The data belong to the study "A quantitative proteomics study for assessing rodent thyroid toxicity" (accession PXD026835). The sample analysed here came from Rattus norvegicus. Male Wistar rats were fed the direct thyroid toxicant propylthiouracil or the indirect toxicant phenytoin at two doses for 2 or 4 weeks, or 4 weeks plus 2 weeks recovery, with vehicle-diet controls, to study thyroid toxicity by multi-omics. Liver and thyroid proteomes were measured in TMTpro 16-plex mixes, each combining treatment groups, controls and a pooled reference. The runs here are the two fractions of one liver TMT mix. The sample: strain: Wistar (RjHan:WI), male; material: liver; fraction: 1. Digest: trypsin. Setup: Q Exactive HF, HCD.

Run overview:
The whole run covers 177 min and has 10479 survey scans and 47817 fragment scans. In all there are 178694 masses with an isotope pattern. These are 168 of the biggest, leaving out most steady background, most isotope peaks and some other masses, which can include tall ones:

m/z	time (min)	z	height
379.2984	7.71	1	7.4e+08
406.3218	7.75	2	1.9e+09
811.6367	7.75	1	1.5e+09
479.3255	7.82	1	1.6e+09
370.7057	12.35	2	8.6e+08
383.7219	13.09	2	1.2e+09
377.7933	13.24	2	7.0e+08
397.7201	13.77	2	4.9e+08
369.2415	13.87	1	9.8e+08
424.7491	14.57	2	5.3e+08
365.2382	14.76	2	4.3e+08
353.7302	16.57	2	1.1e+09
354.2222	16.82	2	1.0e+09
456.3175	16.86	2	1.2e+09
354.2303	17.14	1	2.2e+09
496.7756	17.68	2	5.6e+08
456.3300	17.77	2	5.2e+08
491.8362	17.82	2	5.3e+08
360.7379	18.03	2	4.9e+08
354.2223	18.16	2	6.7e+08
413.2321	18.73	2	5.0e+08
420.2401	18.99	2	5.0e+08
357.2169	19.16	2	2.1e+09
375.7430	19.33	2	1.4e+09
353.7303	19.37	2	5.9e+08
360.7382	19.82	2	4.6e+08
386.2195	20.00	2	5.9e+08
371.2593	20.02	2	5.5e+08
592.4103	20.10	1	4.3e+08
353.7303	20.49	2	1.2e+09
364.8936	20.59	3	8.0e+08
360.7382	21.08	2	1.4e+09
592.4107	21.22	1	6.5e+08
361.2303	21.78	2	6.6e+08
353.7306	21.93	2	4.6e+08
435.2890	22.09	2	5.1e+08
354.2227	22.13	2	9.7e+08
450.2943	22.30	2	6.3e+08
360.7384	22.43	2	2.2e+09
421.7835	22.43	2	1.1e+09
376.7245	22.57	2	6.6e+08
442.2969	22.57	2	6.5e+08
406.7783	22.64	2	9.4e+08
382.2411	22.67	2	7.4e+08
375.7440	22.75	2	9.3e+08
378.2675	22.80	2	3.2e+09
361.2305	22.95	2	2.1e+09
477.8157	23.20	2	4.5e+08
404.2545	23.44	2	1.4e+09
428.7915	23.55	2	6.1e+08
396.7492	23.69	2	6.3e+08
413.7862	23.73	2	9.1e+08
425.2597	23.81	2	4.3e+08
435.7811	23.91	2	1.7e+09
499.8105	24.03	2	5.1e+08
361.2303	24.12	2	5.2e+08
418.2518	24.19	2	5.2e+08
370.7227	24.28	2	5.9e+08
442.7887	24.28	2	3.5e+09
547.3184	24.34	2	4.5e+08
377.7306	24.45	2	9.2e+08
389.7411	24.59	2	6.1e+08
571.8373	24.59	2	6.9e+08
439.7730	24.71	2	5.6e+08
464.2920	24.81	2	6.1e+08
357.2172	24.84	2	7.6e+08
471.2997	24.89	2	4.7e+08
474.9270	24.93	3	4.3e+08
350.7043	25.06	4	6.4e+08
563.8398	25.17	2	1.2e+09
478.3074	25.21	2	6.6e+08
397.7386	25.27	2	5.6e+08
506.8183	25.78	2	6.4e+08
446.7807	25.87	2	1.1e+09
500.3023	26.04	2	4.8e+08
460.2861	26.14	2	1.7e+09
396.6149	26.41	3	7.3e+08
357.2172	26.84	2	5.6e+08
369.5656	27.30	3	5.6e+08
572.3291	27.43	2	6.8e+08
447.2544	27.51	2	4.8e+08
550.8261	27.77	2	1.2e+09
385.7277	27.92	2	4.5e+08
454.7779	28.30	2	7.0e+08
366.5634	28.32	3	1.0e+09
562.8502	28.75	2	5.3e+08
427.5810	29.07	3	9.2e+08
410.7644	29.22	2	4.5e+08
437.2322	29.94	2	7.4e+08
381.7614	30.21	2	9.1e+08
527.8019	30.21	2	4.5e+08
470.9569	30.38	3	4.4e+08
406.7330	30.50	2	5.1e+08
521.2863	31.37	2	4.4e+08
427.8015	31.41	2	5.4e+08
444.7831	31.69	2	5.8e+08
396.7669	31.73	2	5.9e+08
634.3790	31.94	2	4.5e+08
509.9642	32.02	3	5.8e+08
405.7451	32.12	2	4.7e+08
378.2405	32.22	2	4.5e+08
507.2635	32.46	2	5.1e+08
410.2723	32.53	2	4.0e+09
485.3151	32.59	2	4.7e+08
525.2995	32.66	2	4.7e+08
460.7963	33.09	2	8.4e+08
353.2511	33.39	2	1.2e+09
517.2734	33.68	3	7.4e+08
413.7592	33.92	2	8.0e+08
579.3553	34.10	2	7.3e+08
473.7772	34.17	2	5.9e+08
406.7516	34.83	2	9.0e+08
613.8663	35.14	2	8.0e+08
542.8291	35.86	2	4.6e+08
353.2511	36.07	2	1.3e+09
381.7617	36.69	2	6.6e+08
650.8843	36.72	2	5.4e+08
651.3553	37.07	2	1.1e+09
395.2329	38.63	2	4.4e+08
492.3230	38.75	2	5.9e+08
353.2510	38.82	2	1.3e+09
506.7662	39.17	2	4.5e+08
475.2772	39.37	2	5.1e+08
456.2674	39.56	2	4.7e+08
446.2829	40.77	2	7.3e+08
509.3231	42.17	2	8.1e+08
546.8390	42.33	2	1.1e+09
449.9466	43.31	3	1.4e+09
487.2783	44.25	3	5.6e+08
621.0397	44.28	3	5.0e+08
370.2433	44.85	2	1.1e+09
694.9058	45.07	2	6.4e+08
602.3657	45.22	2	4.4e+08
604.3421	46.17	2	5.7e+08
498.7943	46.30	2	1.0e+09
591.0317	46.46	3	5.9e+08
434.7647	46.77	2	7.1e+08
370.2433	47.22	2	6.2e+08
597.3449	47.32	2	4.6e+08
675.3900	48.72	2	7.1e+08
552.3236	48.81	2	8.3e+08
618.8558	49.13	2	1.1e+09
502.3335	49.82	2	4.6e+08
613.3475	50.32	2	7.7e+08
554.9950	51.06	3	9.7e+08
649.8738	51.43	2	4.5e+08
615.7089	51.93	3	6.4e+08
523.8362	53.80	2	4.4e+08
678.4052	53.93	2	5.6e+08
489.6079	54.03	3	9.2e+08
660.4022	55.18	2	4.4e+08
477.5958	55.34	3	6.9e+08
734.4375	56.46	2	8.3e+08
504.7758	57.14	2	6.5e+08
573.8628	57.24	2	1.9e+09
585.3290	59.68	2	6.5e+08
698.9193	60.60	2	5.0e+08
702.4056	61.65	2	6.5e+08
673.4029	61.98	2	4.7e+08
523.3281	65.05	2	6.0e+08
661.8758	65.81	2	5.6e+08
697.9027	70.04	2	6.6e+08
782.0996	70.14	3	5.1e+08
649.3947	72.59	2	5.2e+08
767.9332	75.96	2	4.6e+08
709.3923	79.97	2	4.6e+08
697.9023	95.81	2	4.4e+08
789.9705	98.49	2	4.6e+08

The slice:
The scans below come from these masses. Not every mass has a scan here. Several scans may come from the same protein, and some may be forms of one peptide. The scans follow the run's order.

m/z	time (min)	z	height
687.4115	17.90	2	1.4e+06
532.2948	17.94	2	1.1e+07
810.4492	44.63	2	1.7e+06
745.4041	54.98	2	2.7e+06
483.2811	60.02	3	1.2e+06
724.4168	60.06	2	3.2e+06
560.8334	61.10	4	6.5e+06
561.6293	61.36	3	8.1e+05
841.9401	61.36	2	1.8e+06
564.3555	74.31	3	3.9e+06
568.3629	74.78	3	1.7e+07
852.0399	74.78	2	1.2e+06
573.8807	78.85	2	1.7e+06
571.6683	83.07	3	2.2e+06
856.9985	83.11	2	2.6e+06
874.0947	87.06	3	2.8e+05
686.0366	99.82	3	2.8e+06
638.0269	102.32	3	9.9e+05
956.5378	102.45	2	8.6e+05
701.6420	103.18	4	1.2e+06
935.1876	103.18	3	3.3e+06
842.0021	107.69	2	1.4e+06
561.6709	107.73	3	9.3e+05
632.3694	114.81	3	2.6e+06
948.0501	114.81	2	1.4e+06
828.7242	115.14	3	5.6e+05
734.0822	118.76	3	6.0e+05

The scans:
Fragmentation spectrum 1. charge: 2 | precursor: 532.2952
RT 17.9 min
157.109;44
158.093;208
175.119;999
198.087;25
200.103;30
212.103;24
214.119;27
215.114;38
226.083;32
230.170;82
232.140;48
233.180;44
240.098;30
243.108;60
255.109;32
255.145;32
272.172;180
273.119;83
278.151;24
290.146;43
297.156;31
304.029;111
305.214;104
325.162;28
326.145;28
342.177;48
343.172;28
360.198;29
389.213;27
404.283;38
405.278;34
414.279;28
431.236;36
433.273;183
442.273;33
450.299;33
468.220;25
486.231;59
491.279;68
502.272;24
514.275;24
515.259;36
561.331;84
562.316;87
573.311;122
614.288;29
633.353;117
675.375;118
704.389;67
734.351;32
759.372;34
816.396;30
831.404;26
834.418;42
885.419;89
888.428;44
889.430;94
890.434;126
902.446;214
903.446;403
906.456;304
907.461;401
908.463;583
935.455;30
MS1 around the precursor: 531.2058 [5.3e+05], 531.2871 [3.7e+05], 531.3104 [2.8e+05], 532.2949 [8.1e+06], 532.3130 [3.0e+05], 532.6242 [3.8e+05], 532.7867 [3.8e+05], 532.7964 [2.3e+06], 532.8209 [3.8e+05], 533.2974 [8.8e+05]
Peptide: [TMTpro]-GEAAAQGR [99%]
Identified fragments:
y1	175.119
y1-NH3	158.093
y6	573.311
b4	633.353
whole tag	305.214
b3	562.316
b2	491.279
b5	704.389
int. AAAQ	342.177
y2	232.140
y1-H2O	157.109
y2-NH3	215.114
y4	431.236
y3	360.198
y3-NH3	343.172
int. AAA	214.119
y5	502.272

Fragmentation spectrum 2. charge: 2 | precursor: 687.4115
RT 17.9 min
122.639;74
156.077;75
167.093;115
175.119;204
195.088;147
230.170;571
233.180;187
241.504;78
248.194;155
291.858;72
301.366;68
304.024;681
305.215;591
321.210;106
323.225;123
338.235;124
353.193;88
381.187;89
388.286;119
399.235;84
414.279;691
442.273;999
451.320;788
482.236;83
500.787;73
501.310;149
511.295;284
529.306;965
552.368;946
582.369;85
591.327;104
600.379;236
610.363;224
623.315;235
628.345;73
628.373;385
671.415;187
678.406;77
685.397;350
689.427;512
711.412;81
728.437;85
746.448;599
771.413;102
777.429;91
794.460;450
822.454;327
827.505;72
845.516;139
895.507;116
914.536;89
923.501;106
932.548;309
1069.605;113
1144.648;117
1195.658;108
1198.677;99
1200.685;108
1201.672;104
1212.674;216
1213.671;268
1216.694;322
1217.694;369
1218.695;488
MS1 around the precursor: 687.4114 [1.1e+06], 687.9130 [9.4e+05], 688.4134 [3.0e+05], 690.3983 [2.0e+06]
Peptide: [TMTpro]-HSVGHTK[TMTpro] [99%]
Identified fragments:
b1	442.273
b2	529.306
y2	552.368
y1	451.320
a1	414.279
y4	746.448
whole tag	305.215
y3	689.427
a5	794.460
b3	628.373
b4	685.397
b5	822.454
y6	932.548
b2-H2O	511.295
a3	600.379
b3-H2O	610.363
y3-H2O	671.415
a2	501.310
int. GH	195.088
y5	845.516
a6	895.507
int. GH-CO	167.093
b6	923.501
y6-H2O	914.536
int. SVGH	381.187
y4-H2O	728.437
prec-H2O 2+	678.406
y5-H2O	827.505

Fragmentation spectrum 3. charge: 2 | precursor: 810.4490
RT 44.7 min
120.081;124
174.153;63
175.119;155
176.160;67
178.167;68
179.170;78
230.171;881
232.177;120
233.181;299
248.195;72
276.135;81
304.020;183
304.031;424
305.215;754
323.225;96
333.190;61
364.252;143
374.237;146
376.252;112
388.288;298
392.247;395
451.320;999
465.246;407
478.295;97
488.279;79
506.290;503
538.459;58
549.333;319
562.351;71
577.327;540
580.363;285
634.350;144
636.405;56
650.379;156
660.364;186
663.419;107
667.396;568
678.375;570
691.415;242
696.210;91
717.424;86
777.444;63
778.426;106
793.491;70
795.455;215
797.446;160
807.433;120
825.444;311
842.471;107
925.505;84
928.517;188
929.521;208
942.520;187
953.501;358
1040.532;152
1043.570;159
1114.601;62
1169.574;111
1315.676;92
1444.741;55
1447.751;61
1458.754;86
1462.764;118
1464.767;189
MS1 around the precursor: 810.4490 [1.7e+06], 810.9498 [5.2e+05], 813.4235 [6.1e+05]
Peptide: [TMTpro]-SNATFQSEK[TMTpro] [99%]
Identified fragments:
y1	451.320
whole tag	305.215
b4	678.375
y3	667.396
b3	577.327
b2	506.290
b1	392.247
b6	953.501
a3	549.333
b5	825.444
y2	580.363
y4	795.455
y5	942.520
b4-H2O	660.364
a5	797.446
y6	1043.570
a4	650.379
b7	1040.532
a1	364.252
immonium F	120.081
b5-H2O	807.433
b8	1169.574
y4-NH3	778.426
a2	478.295
a6	925.505
int. FQ	276.135
b2-H2O	488.279
y2-H2O	562.351
y4-H2O	777.444
y7	1114.601

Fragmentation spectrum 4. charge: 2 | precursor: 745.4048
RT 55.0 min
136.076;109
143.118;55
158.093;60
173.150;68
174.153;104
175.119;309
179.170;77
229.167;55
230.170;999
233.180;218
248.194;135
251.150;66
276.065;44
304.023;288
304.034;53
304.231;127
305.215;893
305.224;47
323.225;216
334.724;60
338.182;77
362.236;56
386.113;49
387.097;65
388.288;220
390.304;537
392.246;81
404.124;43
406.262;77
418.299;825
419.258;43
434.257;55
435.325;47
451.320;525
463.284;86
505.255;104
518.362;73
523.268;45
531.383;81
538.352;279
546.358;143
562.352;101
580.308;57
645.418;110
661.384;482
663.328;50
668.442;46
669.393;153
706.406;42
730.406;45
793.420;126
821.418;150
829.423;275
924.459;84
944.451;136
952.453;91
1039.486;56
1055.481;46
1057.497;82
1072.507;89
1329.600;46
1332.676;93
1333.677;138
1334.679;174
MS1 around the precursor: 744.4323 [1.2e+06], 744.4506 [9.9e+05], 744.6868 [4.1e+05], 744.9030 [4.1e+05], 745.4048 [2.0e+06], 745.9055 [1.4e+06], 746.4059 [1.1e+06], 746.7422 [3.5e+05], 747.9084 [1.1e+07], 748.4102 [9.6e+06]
Peptide: [TMTpro]-LQDC[Carbamidomethyl]MSK[TMTpro] [99%]
Identified fragments:
whole tag	305.215
b1	418.299
a1	390.304
y1	451.320
b3	661.384
y2	538.352
y4	829.423
y3	669.393
b4	821.418
b2	546.358
y5	944.451
a4	793.420
b5	952.453
y6	1072.507
a5	924.459
a2	518.362
b6	1039.486
y6-NH3	1055.481
int. QDC[Carbamidomethyl]	404.124

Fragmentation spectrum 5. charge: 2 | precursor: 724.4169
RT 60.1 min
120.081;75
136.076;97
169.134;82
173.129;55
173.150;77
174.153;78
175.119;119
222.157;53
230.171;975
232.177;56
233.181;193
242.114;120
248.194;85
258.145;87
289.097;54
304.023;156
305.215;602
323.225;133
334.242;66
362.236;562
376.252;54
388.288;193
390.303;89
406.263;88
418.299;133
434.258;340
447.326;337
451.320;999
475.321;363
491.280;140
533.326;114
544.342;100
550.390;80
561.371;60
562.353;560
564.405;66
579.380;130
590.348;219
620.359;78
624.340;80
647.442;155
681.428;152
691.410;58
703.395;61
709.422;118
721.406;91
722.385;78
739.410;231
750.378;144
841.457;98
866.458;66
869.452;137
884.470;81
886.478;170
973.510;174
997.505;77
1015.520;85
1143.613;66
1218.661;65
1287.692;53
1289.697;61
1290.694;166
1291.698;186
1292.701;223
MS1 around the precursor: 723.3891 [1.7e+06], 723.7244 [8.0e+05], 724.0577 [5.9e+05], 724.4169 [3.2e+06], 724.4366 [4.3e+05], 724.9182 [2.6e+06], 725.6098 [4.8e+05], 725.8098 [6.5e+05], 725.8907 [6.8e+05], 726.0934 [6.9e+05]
Peptide: [TMTpro]-GISFC[Carbamidomethyl]QK[TMTpro] [99%]
Identified fragments:
y1	451.320
whole tag	305.215
b1	362.236
b3	562.353
b2	475.321
a2	447.326
y3	739.410
y5	973.510
y4	886.478
a4	681.428
b5	869.452
y2	579.380
b4	709.422
b3-H2O	544.342
a5	841.457
y3-NH3	722.385
b6	997.505
immonium F	120.081
a1	334.242
y2-H2O	561.371
b4-H2O	691.410

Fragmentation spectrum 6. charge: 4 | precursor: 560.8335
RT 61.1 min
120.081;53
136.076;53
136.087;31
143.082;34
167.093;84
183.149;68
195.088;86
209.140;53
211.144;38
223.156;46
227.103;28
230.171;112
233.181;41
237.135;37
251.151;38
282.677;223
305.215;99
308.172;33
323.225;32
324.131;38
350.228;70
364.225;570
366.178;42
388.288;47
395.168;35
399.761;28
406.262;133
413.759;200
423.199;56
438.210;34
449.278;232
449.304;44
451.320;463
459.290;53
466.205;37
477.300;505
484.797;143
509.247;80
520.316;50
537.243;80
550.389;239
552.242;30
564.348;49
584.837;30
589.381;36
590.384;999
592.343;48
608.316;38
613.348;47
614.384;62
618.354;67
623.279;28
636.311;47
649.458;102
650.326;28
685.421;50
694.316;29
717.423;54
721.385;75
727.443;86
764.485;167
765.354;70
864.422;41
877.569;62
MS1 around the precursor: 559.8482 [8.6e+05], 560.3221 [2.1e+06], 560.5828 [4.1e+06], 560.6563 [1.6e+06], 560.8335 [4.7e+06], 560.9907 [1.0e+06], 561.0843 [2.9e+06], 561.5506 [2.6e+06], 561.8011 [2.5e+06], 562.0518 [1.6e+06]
Peptide: [TMTpro]-TALHVAAAEGHIDVVK[TMTpro] with an M+1 precursor [99%]
Identified fragments:
b3	590.384
b4 2+	364.225
b2	477.300
y1	451.320
y2	550.389
b6 2+	449.278
b5 2+	413.759
y4	764.485
b7 2+	484.797
b1	406.262
y3	649.458
whole tag	305.215
int. GH	195.088
b4	727.443
int. GH-CO	167.093
y5	877.569
int. GHID	423.199
b2-H2O	459.290
int. HV-CO	209.140
b8 2+	520.316
b10 2+	613.348
int. LH-CO	223.156
a2	449.304
int. HID	366.178
int. EGH	324.131
int. LH	251.151
int. HV	237.135
int. AEGH	395.168
int. AA	143.082
int. HVA	308.172
b9 2+	584.837

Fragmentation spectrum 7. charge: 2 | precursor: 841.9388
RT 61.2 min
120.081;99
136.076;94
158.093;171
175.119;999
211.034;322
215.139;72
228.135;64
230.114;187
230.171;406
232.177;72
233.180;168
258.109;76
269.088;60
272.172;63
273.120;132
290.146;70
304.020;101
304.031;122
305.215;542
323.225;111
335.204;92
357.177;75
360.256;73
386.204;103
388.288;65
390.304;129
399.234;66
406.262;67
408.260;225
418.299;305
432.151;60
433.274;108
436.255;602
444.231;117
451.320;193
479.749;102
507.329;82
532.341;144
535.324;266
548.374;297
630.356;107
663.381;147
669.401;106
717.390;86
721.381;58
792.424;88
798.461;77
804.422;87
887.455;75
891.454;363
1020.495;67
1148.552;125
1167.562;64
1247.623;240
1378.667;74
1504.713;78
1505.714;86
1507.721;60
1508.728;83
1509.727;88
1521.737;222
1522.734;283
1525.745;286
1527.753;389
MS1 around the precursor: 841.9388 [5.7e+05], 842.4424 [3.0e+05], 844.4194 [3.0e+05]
Peptide: [TMTpro]-MVQESSSGGLLDR [99%]
Identified fragments:
y1	175.119
b1	436.255
whole tag	305.215
y9	891.454
b2	535.324
y12	1247.623
a1	408.260
y1-NH3	158.093
b3	663.381
y2-NH3	273.120
y11	1148.552
y6	630.356
y3-NH3	386.204
b4	792.424
y8	804.422
y7	717.390
a2	507.329
int. VQE	357.177
y2	290.146
y10	1020.495
int. GGL	228.135
b9	1167.562

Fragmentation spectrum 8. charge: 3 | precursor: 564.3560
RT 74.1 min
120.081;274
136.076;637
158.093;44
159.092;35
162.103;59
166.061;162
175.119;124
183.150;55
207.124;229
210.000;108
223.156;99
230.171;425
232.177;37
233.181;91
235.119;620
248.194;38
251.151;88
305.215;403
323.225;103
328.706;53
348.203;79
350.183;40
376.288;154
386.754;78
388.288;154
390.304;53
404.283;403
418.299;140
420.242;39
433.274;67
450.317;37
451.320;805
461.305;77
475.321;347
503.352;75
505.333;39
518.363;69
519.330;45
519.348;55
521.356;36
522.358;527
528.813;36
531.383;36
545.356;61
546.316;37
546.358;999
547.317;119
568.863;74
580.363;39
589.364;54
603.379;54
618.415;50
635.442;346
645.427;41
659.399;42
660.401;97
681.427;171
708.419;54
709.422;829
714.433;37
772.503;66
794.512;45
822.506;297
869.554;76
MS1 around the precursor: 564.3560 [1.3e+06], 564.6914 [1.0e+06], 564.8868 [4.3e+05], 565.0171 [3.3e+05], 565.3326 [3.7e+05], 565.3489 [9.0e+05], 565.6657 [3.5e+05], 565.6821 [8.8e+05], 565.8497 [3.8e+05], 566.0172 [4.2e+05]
Peptide: [TMTpro]-VAAYIPHLAK[TMTpro] [99%]
Identified fragments:
b3	546.358
b4	709.422
y1	451.320
immonium Y	136.076
int. PH	235.119
y2	522.358
whole tag	305.215
b1	404.283
b2	475.321
y3	635.442
b5	822.506
int. PH-CO	207.124
a4	681.427
a1	376.288
int. HL-CO	223.156
int. HL	251.151
int. IPH	348.203
y4 2+	386.754
y5	869.554
a3	518.363
y4	772.503
y3-NH3	618.415
a5	794.512
y2-NH3	505.333
b7 2+	528.813

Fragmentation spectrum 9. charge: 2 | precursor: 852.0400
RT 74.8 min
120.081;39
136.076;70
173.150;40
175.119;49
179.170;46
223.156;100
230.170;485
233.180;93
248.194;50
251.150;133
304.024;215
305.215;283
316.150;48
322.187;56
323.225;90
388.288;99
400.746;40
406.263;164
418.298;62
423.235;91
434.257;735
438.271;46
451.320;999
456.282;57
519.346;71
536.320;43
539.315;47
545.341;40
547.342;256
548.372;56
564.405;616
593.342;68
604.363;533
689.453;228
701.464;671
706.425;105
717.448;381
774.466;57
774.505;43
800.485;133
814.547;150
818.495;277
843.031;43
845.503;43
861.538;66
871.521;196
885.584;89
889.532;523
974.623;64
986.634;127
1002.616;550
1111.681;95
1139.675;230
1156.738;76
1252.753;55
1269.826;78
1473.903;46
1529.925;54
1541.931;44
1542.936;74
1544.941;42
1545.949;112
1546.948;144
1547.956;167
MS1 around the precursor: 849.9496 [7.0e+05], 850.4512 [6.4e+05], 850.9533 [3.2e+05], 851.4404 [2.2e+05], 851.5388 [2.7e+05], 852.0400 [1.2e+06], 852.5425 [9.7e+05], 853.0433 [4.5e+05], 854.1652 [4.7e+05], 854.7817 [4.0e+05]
Peptide: [TMTpro]-ELGITALHIK[TMTpro] [99%]
Identified fragments:
y1	451.320
b1	434.257
y3	701.464
y2	564.405
b7	1002.616
b3	604.363
b6	889.532
b4	717.448
whole tag	305.215
b5	818.495
b2	547.342
b8	1139.675
a4	689.453
b6-H2O	871.521
a1	406.263
y4	814.547
int. LH	251.150
b5-H2O	800.485
y6	986.634
int. LH-CO	223.156
a8	1111.681
int. TALH	423.235
y5	885.584
y9	1269.826
y8	1156.738
a2	519.346
a6	861.538
a7	974.623
int. ALH	322.187
b9	1252.753
prec-H2O 2+	843.031

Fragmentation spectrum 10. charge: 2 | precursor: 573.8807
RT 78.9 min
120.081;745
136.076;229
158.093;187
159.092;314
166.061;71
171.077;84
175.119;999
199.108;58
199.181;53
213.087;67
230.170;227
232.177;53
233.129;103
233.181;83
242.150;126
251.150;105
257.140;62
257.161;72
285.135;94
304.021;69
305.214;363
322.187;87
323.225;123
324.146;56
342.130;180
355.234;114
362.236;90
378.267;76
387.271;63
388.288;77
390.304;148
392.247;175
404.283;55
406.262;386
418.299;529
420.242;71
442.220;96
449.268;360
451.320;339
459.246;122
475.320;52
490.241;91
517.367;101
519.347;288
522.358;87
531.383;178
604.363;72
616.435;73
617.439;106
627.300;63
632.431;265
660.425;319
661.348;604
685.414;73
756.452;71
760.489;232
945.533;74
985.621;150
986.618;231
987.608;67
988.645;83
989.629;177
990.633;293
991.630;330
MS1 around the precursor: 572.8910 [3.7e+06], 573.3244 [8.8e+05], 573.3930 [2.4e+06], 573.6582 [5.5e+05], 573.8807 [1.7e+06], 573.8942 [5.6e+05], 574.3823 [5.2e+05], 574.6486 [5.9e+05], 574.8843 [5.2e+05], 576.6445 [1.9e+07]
Peptide: [TMTpro]-TLLQLVR [98%]
Identified fragments:
y1	175.119
b1	406.262
whole tag	305.214
b2	519.347
b3	632.431
b4	760.489
y1-NH3	158.093
int. LLQ	355.234
a1	378.267
y2-NH3	257.161
y3	387.271

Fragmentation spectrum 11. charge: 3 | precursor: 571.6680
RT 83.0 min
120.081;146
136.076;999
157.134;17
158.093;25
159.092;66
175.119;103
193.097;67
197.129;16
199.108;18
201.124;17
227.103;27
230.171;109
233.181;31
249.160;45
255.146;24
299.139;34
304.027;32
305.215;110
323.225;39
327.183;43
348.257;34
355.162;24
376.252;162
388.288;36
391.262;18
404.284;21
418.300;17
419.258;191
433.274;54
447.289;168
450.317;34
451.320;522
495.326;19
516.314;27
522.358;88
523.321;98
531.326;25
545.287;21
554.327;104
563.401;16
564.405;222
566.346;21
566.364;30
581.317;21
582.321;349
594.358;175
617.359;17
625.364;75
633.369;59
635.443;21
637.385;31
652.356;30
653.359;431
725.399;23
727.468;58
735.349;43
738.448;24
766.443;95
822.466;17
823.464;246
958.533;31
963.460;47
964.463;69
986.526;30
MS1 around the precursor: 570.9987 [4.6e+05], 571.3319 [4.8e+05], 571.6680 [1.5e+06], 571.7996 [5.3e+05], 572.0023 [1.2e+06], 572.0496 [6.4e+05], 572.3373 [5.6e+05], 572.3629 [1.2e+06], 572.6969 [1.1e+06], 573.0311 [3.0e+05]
Peptide: [TMTpro]-NYAIGYYLK[TMTpro] [99%]
Identified fragments:
immonium Y	136.076
y1	451.320
b3	653.359
b2	582.321
b5	823.464
y2	564.405
b1	419.258
whole tag	305.215
a2	554.327
b4	766.443
a3	625.364
y3	727.468
a6	958.533
b6	986.526
a4	738.448
y7 2+	566.346
a1	391.262

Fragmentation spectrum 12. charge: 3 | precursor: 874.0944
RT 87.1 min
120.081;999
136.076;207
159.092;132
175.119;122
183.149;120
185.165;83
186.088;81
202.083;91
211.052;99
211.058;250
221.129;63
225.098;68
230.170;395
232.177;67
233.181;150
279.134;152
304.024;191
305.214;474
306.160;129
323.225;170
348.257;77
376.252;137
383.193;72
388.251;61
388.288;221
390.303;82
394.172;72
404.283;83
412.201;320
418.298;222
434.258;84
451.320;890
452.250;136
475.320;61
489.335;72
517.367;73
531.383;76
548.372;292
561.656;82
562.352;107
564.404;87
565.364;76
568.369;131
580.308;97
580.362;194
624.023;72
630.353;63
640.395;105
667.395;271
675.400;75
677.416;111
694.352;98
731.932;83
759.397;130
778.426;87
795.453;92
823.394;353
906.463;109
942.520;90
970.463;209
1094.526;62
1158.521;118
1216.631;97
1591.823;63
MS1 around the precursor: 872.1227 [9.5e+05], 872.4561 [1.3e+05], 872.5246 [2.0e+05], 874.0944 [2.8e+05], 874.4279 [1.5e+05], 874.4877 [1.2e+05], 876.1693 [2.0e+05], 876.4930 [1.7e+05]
Compared with scan 3, the neutral mass is about 1000.38 Da heavier. Shared peaks include that scan's y1, y2, y3, y4 and y5.
Peptide: [TMTpro]-M[Oxidation]AGNEFMGFSNATFQSEK[TMTpro] [99%]
Identified fragments:
immonium F	120.081
y1	451.320
whole tag	305.214
b5	823.394
y3	667.395
b6	970.463
y2	580.362
b1	452.250
b5-CH4SO	759.397
b8	1158.521
b6-CH4SO	906.463
y2-H2O	562.352
b4	694.352
b3	580.308
y4	795.453
y5	942.520
y4-NH3	778.426
b4-CH4SO	630.353
b8-CH4SO	1094.526

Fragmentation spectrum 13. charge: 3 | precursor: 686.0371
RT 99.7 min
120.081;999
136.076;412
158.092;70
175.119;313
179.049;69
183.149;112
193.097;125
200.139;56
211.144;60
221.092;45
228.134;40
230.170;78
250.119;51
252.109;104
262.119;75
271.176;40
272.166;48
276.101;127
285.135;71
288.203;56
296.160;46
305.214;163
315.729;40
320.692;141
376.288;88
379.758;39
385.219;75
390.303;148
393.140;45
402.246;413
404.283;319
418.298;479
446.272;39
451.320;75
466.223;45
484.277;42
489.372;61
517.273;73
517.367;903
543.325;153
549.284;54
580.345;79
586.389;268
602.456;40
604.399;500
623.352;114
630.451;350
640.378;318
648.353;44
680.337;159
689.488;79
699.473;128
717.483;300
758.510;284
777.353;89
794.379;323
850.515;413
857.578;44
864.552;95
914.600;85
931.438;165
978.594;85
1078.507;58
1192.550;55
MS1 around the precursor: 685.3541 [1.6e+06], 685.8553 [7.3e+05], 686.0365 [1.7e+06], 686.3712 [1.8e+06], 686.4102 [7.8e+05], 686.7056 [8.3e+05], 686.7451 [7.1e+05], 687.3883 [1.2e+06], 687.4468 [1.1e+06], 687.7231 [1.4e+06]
Peptide: [TMTpro]-LVSLFNFHNYDNLR [99%]
Identified fragments:
immonium F	120.081
b2	517.367
b3	604.399
b1	418.298
y3	402.246
immonium Y	136.076
y6	794.379
y1	175.119
b4	717.483
b3-H2O	586.389
y7	931.438
whole tag	305.214
y5	680.337
a1	390.303
b4-H2O	699.473
b8-NH3 2+	623.352
int. HN	252.109
b5	864.552
y6-NH3	777.353
b6	978.594
a4	689.488
int. FN	262.119
y3-NH3	385.219
y4	517.273
int. FH	285.135
y1-NH3	158.092
a2	489.372
y8	1078.507
y2	288.203
int. NL-CO	200.139
y9	1192.550
y7 2+	466.223
int. NYD	393.140
int. NL	228.134
y2-NH3	271.176
Probably co-isolated: [TMTpro]-VLIQVGYEPLPPTIGR (3+, m/z 686.07): y4 446.272, y5 543.325, b3 630.451, y6 640.378, b4 758.510, y8 850.515, b5 857.578, b6 914.600

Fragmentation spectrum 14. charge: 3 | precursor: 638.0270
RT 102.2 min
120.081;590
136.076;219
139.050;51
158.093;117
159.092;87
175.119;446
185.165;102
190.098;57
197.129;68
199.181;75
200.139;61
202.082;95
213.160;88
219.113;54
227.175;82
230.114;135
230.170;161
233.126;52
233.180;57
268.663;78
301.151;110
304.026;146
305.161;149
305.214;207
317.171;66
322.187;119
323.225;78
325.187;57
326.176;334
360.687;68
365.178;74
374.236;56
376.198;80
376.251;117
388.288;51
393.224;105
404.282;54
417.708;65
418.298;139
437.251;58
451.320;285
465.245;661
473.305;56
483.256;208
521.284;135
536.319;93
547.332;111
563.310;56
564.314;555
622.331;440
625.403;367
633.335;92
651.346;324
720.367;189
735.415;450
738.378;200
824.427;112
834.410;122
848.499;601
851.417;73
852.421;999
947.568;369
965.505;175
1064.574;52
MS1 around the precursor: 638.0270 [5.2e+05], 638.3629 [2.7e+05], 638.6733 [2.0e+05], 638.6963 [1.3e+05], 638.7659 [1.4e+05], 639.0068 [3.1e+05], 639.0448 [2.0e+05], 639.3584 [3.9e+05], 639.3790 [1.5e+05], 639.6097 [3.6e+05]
Peptide: [TMTpro]-C[Carbamidomethyl]VSSNIVLLTQAFR [99%]
Identified fragments:
b5	852.421
b1	465.245
y7	848.499
immonium F	120.081
b2	564.314
y6	735.415
y1	175.119
y5	622.331
y8	947.568
b3	651.346
whole tag	305.214
b4	738.378
b4-H2O	720.367
b6	965.505
y2-NH3	305.161
y4	521.284
int. TQ	230.114
b5-H2O	834.410
y2	322.187
y1-NH3	158.093
a5	824.427
int. TQA	301.151
y3	393.224
int. IV-CO	185.165
int. SN	202.082
a2	536.319
b3-H2O	633.335
int. IV	213.160
int. LL	227.175
y3-NH3	376.198
int. LL-CO	199.181
a1	437.251
int. AF	219.113
b7	1064.574

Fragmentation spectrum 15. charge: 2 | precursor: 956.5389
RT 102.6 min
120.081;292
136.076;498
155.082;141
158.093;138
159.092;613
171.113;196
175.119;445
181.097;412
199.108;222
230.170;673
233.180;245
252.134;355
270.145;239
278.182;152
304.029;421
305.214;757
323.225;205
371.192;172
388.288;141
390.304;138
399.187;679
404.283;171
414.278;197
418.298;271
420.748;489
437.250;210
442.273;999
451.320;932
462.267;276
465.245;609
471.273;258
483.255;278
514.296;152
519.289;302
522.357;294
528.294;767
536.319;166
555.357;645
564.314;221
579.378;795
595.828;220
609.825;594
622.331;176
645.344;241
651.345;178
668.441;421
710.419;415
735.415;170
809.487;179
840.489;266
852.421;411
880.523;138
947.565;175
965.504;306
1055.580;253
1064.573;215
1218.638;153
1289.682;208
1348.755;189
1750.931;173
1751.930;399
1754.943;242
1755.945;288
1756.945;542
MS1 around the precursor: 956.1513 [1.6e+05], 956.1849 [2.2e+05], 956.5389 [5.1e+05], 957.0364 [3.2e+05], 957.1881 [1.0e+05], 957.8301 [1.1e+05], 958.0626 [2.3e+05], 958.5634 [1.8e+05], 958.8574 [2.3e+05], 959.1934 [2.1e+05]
Same neutral mass as scan 14, in a different charge state and at about the same time. Shared peaks include scan 14's b3, b5, b6, b7, y1, y5, y6 and y8.
Peptide: [TMTpro]-C[Carbamidomethyl]VSSNIVLLTQAFR [99%]
Identified fragments:
whole tag	305.214
b1	465.245
y1	175.119
b5	852.421
b6	965.504
immonium F	120.081
b2	564.314
b7	1064.573
a1	437.250
y12	1348.755
b3	651.345
y5	622.331
y8	947.565
y6	735.415
a2	536.319
y1-NH3	158.093

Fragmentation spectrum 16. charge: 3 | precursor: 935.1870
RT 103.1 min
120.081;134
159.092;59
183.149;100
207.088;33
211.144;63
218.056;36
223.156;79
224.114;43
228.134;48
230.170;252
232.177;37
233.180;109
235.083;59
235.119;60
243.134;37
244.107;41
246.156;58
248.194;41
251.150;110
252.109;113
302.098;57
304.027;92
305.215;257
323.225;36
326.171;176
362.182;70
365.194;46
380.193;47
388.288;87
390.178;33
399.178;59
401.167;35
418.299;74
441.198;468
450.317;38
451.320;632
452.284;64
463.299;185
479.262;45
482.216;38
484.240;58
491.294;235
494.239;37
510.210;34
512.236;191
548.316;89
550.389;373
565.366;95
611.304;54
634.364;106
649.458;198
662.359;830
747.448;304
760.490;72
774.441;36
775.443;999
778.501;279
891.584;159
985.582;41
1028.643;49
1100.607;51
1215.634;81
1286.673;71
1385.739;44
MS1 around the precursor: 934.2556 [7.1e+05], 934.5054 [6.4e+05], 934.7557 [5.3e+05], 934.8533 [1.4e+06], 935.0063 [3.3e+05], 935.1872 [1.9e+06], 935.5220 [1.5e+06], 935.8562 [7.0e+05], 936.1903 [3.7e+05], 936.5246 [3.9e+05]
Peptide: [TMTpro]-WGNIPLDDAVQFNHLEVVK[TMTpro] with an M+1 precursor [98%]
Identified fragments:
b4	775.443
b3	662.359
y1	451.320
int. PLDD	441.198
y2	550.389
a4	747.448
y4	778.501
whole tag	305.215
b1	491.294
y3	649.458
int. PLDDA	512.236
a1	463.299
int. PLD	326.171
y5	891.584
immonium F	120.081
int. NH	252.109
int. HL	251.150
a3	634.364
int. IP-CO	183.149
b2	548.316
b8	1215.634
int. HL-CO	223.156
y4-H2O	760.490
b9	1286.673
int. HLE-H2O	362.182
int. IP	211.144
immonium W	159.092
int. FNH	399.178
int. DDA	302.098
int. PLDDAV	611.304
b7	1100.607
y6	1028.643
int. NI	228.134
int. HLE	380.193
int. NHL	365.194
int. HLEV	479.262
b10	1385.739
int. NH-CO	224.114
b6	985.582
int. LE	243.134
int. NHLE	494.239
int. DDAV	401.167
int. QFN	390.178

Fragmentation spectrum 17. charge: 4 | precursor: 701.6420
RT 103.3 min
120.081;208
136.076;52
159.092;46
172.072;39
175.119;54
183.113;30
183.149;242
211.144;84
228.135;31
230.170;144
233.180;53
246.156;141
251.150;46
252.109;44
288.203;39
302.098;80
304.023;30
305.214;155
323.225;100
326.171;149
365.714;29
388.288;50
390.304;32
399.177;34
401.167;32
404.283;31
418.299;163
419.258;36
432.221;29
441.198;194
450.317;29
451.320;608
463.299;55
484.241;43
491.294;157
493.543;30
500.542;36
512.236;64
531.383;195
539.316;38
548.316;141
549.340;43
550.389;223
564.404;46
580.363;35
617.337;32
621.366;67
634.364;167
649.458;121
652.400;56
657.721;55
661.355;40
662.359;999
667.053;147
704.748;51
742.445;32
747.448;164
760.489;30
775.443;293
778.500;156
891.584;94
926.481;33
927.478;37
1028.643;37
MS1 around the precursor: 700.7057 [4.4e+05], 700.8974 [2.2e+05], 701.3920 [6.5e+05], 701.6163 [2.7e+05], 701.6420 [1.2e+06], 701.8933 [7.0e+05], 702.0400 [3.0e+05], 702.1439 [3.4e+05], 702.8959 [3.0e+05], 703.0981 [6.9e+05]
Peptide: [TMTpro]-WGNIPLDDAVQFNHLEVVK[TMTpro] with an M+1 precursor [98%]
Identified fragments:
b3	662.359
y1	451.320
b4	775.443
int. IP-CO	183.149
y2	550.389
immonium F	120.081
int. PLDD	441.198
a3	634.364
a4	747.448
b1	491.294
y4	778.500
whole tag	305.214
int. PLD	326.171
b2	548.316
y3	649.458
y5	891.584
int. IP	211.144
int. DDA	302.098
int. PLDDA	512.236
a1	463.299
int. HL	251.150
immonium W	159.092
int. NH	252.109
int. GN	172.072
y6	1028.643
int. FNH	399.177
int. DDAV	401.167
int. NI	228.135
y4-H2O	760.489

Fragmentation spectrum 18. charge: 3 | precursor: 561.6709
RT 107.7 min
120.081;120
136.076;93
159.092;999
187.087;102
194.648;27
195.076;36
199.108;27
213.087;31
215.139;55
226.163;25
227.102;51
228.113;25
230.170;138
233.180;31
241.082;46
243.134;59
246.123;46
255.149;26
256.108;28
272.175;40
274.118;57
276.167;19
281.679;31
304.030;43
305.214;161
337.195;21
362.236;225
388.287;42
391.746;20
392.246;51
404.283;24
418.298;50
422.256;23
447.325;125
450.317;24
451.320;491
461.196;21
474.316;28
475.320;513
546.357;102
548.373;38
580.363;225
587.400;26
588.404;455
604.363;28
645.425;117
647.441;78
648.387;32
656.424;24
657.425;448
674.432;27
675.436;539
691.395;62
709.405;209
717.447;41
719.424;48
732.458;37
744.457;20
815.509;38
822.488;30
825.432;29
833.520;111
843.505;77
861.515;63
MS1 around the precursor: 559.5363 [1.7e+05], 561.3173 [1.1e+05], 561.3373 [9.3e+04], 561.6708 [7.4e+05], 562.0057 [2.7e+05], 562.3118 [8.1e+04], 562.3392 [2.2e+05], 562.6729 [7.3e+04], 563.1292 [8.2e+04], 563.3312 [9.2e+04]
Peptide: [TMTpro]-GLLSWIEEK[TMTpro] [99%]
Identified fragments:
immonium W	159.092
b4	675.436
b2	475.320
y1	451.320
b3	588.404
b4-H2O	657.425
b1	362.236
y2	580.363
y3	709.405
whole tag	305.214
a2	447.325
a5	833.520
a4	647.441
b5-H2O	843.505
b5	861.515
y3-H2O	691.395
int. IE	243.134
int. SW	274.118
int. IE-CO	215.139
int. SW-CO	246.123
y2-H2O 2+	281.679
y4	822.488
int. SW-H2O	256.108
y1 2+	226.163

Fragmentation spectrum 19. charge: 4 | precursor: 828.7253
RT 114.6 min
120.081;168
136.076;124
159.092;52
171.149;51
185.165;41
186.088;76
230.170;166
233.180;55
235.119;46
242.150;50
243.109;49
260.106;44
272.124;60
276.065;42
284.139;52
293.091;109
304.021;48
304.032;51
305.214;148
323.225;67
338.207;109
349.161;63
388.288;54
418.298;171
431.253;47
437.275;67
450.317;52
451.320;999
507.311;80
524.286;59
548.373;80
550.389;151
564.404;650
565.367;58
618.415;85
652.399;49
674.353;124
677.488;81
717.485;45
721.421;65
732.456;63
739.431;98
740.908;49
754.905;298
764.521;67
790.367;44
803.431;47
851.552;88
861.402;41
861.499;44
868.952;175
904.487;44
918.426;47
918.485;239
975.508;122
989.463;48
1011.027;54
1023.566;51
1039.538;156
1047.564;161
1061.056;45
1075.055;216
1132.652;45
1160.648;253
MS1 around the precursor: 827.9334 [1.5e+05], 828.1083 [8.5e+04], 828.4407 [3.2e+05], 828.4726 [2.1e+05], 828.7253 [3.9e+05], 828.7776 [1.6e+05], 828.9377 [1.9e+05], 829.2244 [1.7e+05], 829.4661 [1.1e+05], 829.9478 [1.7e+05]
Peptide: [TMTpro]-LSLNEEGIPHNPMVNAGAIVVSSLIK[TMTpro] with an M+1 precursor [99%]
Identified fragments:
y1	451.320
y2	564.404
b11 2+	754.905
b8	1160.648
b14 2+	918.485
b18 2+	1075.055
b13 2+	868.952
b1	418.298
b7	1047.564
b17 2+	1039.538
whole tag	305.214
b15 2+	975.508
y5	851.552
b3	618.415
y3	677.488
int. NA	186.088
y4	764.521
int. PHN	349.161
b4	732.456
b16 2+	1011.027
int. GAI	242.150
int. NAG	243.109
b12 2+	803.431
int. PH	235.119
y19 2+	1132.652
b5	861.499

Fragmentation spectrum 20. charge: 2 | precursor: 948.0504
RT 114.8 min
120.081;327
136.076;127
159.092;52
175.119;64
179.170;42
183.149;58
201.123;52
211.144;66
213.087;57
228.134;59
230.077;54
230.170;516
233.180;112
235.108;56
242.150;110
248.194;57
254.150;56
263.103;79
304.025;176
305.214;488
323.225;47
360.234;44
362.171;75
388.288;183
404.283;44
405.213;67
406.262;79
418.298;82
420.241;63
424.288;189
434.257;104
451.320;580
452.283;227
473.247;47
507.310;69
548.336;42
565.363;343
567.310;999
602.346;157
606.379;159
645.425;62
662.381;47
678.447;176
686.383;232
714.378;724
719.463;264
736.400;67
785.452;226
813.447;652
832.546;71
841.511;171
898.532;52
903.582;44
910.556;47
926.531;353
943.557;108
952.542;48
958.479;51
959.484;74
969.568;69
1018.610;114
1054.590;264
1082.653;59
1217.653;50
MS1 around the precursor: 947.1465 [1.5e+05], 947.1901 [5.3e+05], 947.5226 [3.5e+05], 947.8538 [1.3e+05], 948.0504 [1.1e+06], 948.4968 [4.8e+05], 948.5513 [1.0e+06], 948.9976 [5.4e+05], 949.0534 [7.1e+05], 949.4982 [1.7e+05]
Peptide: [TMTpro]-FDFVLQYLNK[TMTpro] [99%]
Identified fragments:
b2	567.310
b3	714.378
b4	813.447
y1	451.320
whole tag	305.214
b5	926.531
y2	565.363
immonium F	120.081
b6	1054.590
a3	686.383
b1	452.283
a4	785.452
a1	424.288
y3	678.447
y4	841.511
immonium Y	136.076
int. LQ	242.150
int. DF	263.103
int. DFV	362.171
y5	969.568
int. LQY	405.213
y6	1082.653
int. LN	228.134
int. DF-CO	235.108
a5	898.532
b7	1217.653
y5-NH3	952.542
y2-NH3	548.336

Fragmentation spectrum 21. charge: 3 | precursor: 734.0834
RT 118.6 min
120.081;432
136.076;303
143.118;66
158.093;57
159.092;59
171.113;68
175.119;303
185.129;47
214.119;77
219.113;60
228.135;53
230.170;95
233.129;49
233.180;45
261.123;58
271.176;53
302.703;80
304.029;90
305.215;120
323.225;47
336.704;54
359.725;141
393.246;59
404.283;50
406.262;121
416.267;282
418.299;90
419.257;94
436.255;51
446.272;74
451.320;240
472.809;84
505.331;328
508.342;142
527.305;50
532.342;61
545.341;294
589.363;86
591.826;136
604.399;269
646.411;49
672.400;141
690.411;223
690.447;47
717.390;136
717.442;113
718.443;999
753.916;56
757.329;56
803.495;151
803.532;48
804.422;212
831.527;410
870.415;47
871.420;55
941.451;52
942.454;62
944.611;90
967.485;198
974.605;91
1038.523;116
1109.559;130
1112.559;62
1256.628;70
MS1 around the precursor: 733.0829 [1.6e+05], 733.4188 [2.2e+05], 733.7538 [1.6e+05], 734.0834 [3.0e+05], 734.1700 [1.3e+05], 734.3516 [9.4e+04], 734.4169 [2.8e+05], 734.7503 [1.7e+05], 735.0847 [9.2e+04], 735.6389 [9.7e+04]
Peptide: [TMTpro]-TVVNLLFAAYSGDVSALR [99%]
Identified fragments:
b4	718.443
immonium F	120.081
b5	831.527
b2	505.331
immonium Y	136.076
y1	175.119
y5	545.341
b3	604.399
y8	804.422
y9	967.485
y7	717.390
y11	1109.559
b1	406.262
whole tag	305.215
y10	1038.523
b6	944.611
int. VN	214.119
y4	446.272
y12	1256.628
int. FA	219.113
y1-NH3	158.093
int. NL	228.135
y2-NH3	271.176
a5	803.532
a4	690.447
int. AL	185.129

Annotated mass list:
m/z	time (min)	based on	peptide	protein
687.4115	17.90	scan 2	[TMTpro]-HSVGHTK[TMTpro]	Gls2
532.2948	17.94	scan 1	[TMTpro]-GEAAAQGR	Gls2
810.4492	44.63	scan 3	[TMTpro]-SNATFQSEK[TMTpro]	Gls2
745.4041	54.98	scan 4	[TMTpro]-LQDC[Carbamidomethyl]MSK[TMTpro]	Gls2
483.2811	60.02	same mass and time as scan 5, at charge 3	[TMTpro]-GISFC[Carbamidomethyl]QK[TMTpro]	Gls2
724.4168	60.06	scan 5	[TMTpro]-GISFC[Carbamidomethyl]QK[TMTpro]	Gls2
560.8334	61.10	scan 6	[TMTpro]-TALHVAAAEGHIDVVK[TMTpro] with an M+1 precursor	Gls2
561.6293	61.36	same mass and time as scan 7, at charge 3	[TMTpro]-MVQESSSGGLLDR	Gls2
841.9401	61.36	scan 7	[TMTpro]-MVQESSSGGLLDR	Gls2
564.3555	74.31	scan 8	[TMTpro]-VAAYIPHLAK[TMTpro]	Gls2
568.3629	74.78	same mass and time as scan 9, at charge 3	[TMTpro]-ELGITALHIK[TMTpro]	Rps14
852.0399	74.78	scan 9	[TMTpro]-ELGITALHIK[TMTpro]	Rps14
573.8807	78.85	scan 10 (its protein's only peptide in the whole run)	[TMTpro]-TLLQLVR	Ndufb1 (rests on one peptide)
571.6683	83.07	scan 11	[TMTpro]-NYAIGYYLK[TMTpro]	Gls2
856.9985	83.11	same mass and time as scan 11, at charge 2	[TMTpro]-NYAIGYYLK[TMTpro]	Gls2
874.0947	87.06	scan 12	[TMTpro]-M[Oxidation]AGNEFMGFSNATFQSEK[TMTpro]	Gls2
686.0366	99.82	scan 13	[TMTpro]-LVSLFNFHNYDNLR	Gls2
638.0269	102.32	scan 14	[TMTpro]-C[Carbamidomethyl]VSSNIVLLTQAFR	Gls2
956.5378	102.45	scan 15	[TMTpro]-C[Carbamidomethyl]VSSNIVLLTQAFR	Gls2
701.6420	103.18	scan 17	[TMTpro]-WGNIPLDDAVQFNHLEVVK[TMTpro] with an M+1 precursor	Gls2
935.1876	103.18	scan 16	[TMTpro]-WGNIPLDDAVQFNHLEVVK[TMTpro] with an M+1 precursor	Gls2
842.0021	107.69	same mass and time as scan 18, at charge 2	[TMTpro]-GLLSWIEEK[TMTpro]	Blvra
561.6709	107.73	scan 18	[TMTpro]-GLLSWIEEK[TMTpro]	Blvra
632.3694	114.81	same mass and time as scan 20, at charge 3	[TMTpro]-FDFVLQYLNK[TMTpro]	Gls2
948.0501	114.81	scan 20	[TMTpro]-FDFVLQYLNK[TMTpro]	Gls2
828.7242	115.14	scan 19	[TMTpro]-LSLNEEGIPHNPMVNAGAIVVSSLIK[TMTpro] with an M+1 precursor	Gls2
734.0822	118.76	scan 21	[TMTpro]-TVVNLLFAAYSGDVSALR	Gls2

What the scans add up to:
- Scans 1, 2, 3, 4, 5, 6, 7, 8, 11, 12, 13, 14, 15, 16, 17, 19, 20 and 21: 16 peptides of Glutaminase liver isoform, mitochondrial (Gls2, P28492). These scans cover residues 41-48, 108-114, 118-130, 136-149, 179-188, 206-212, 254-279, 288-315, 321-329, 447-467, 486-503, 521-536 and 552-570 of its 602 residues.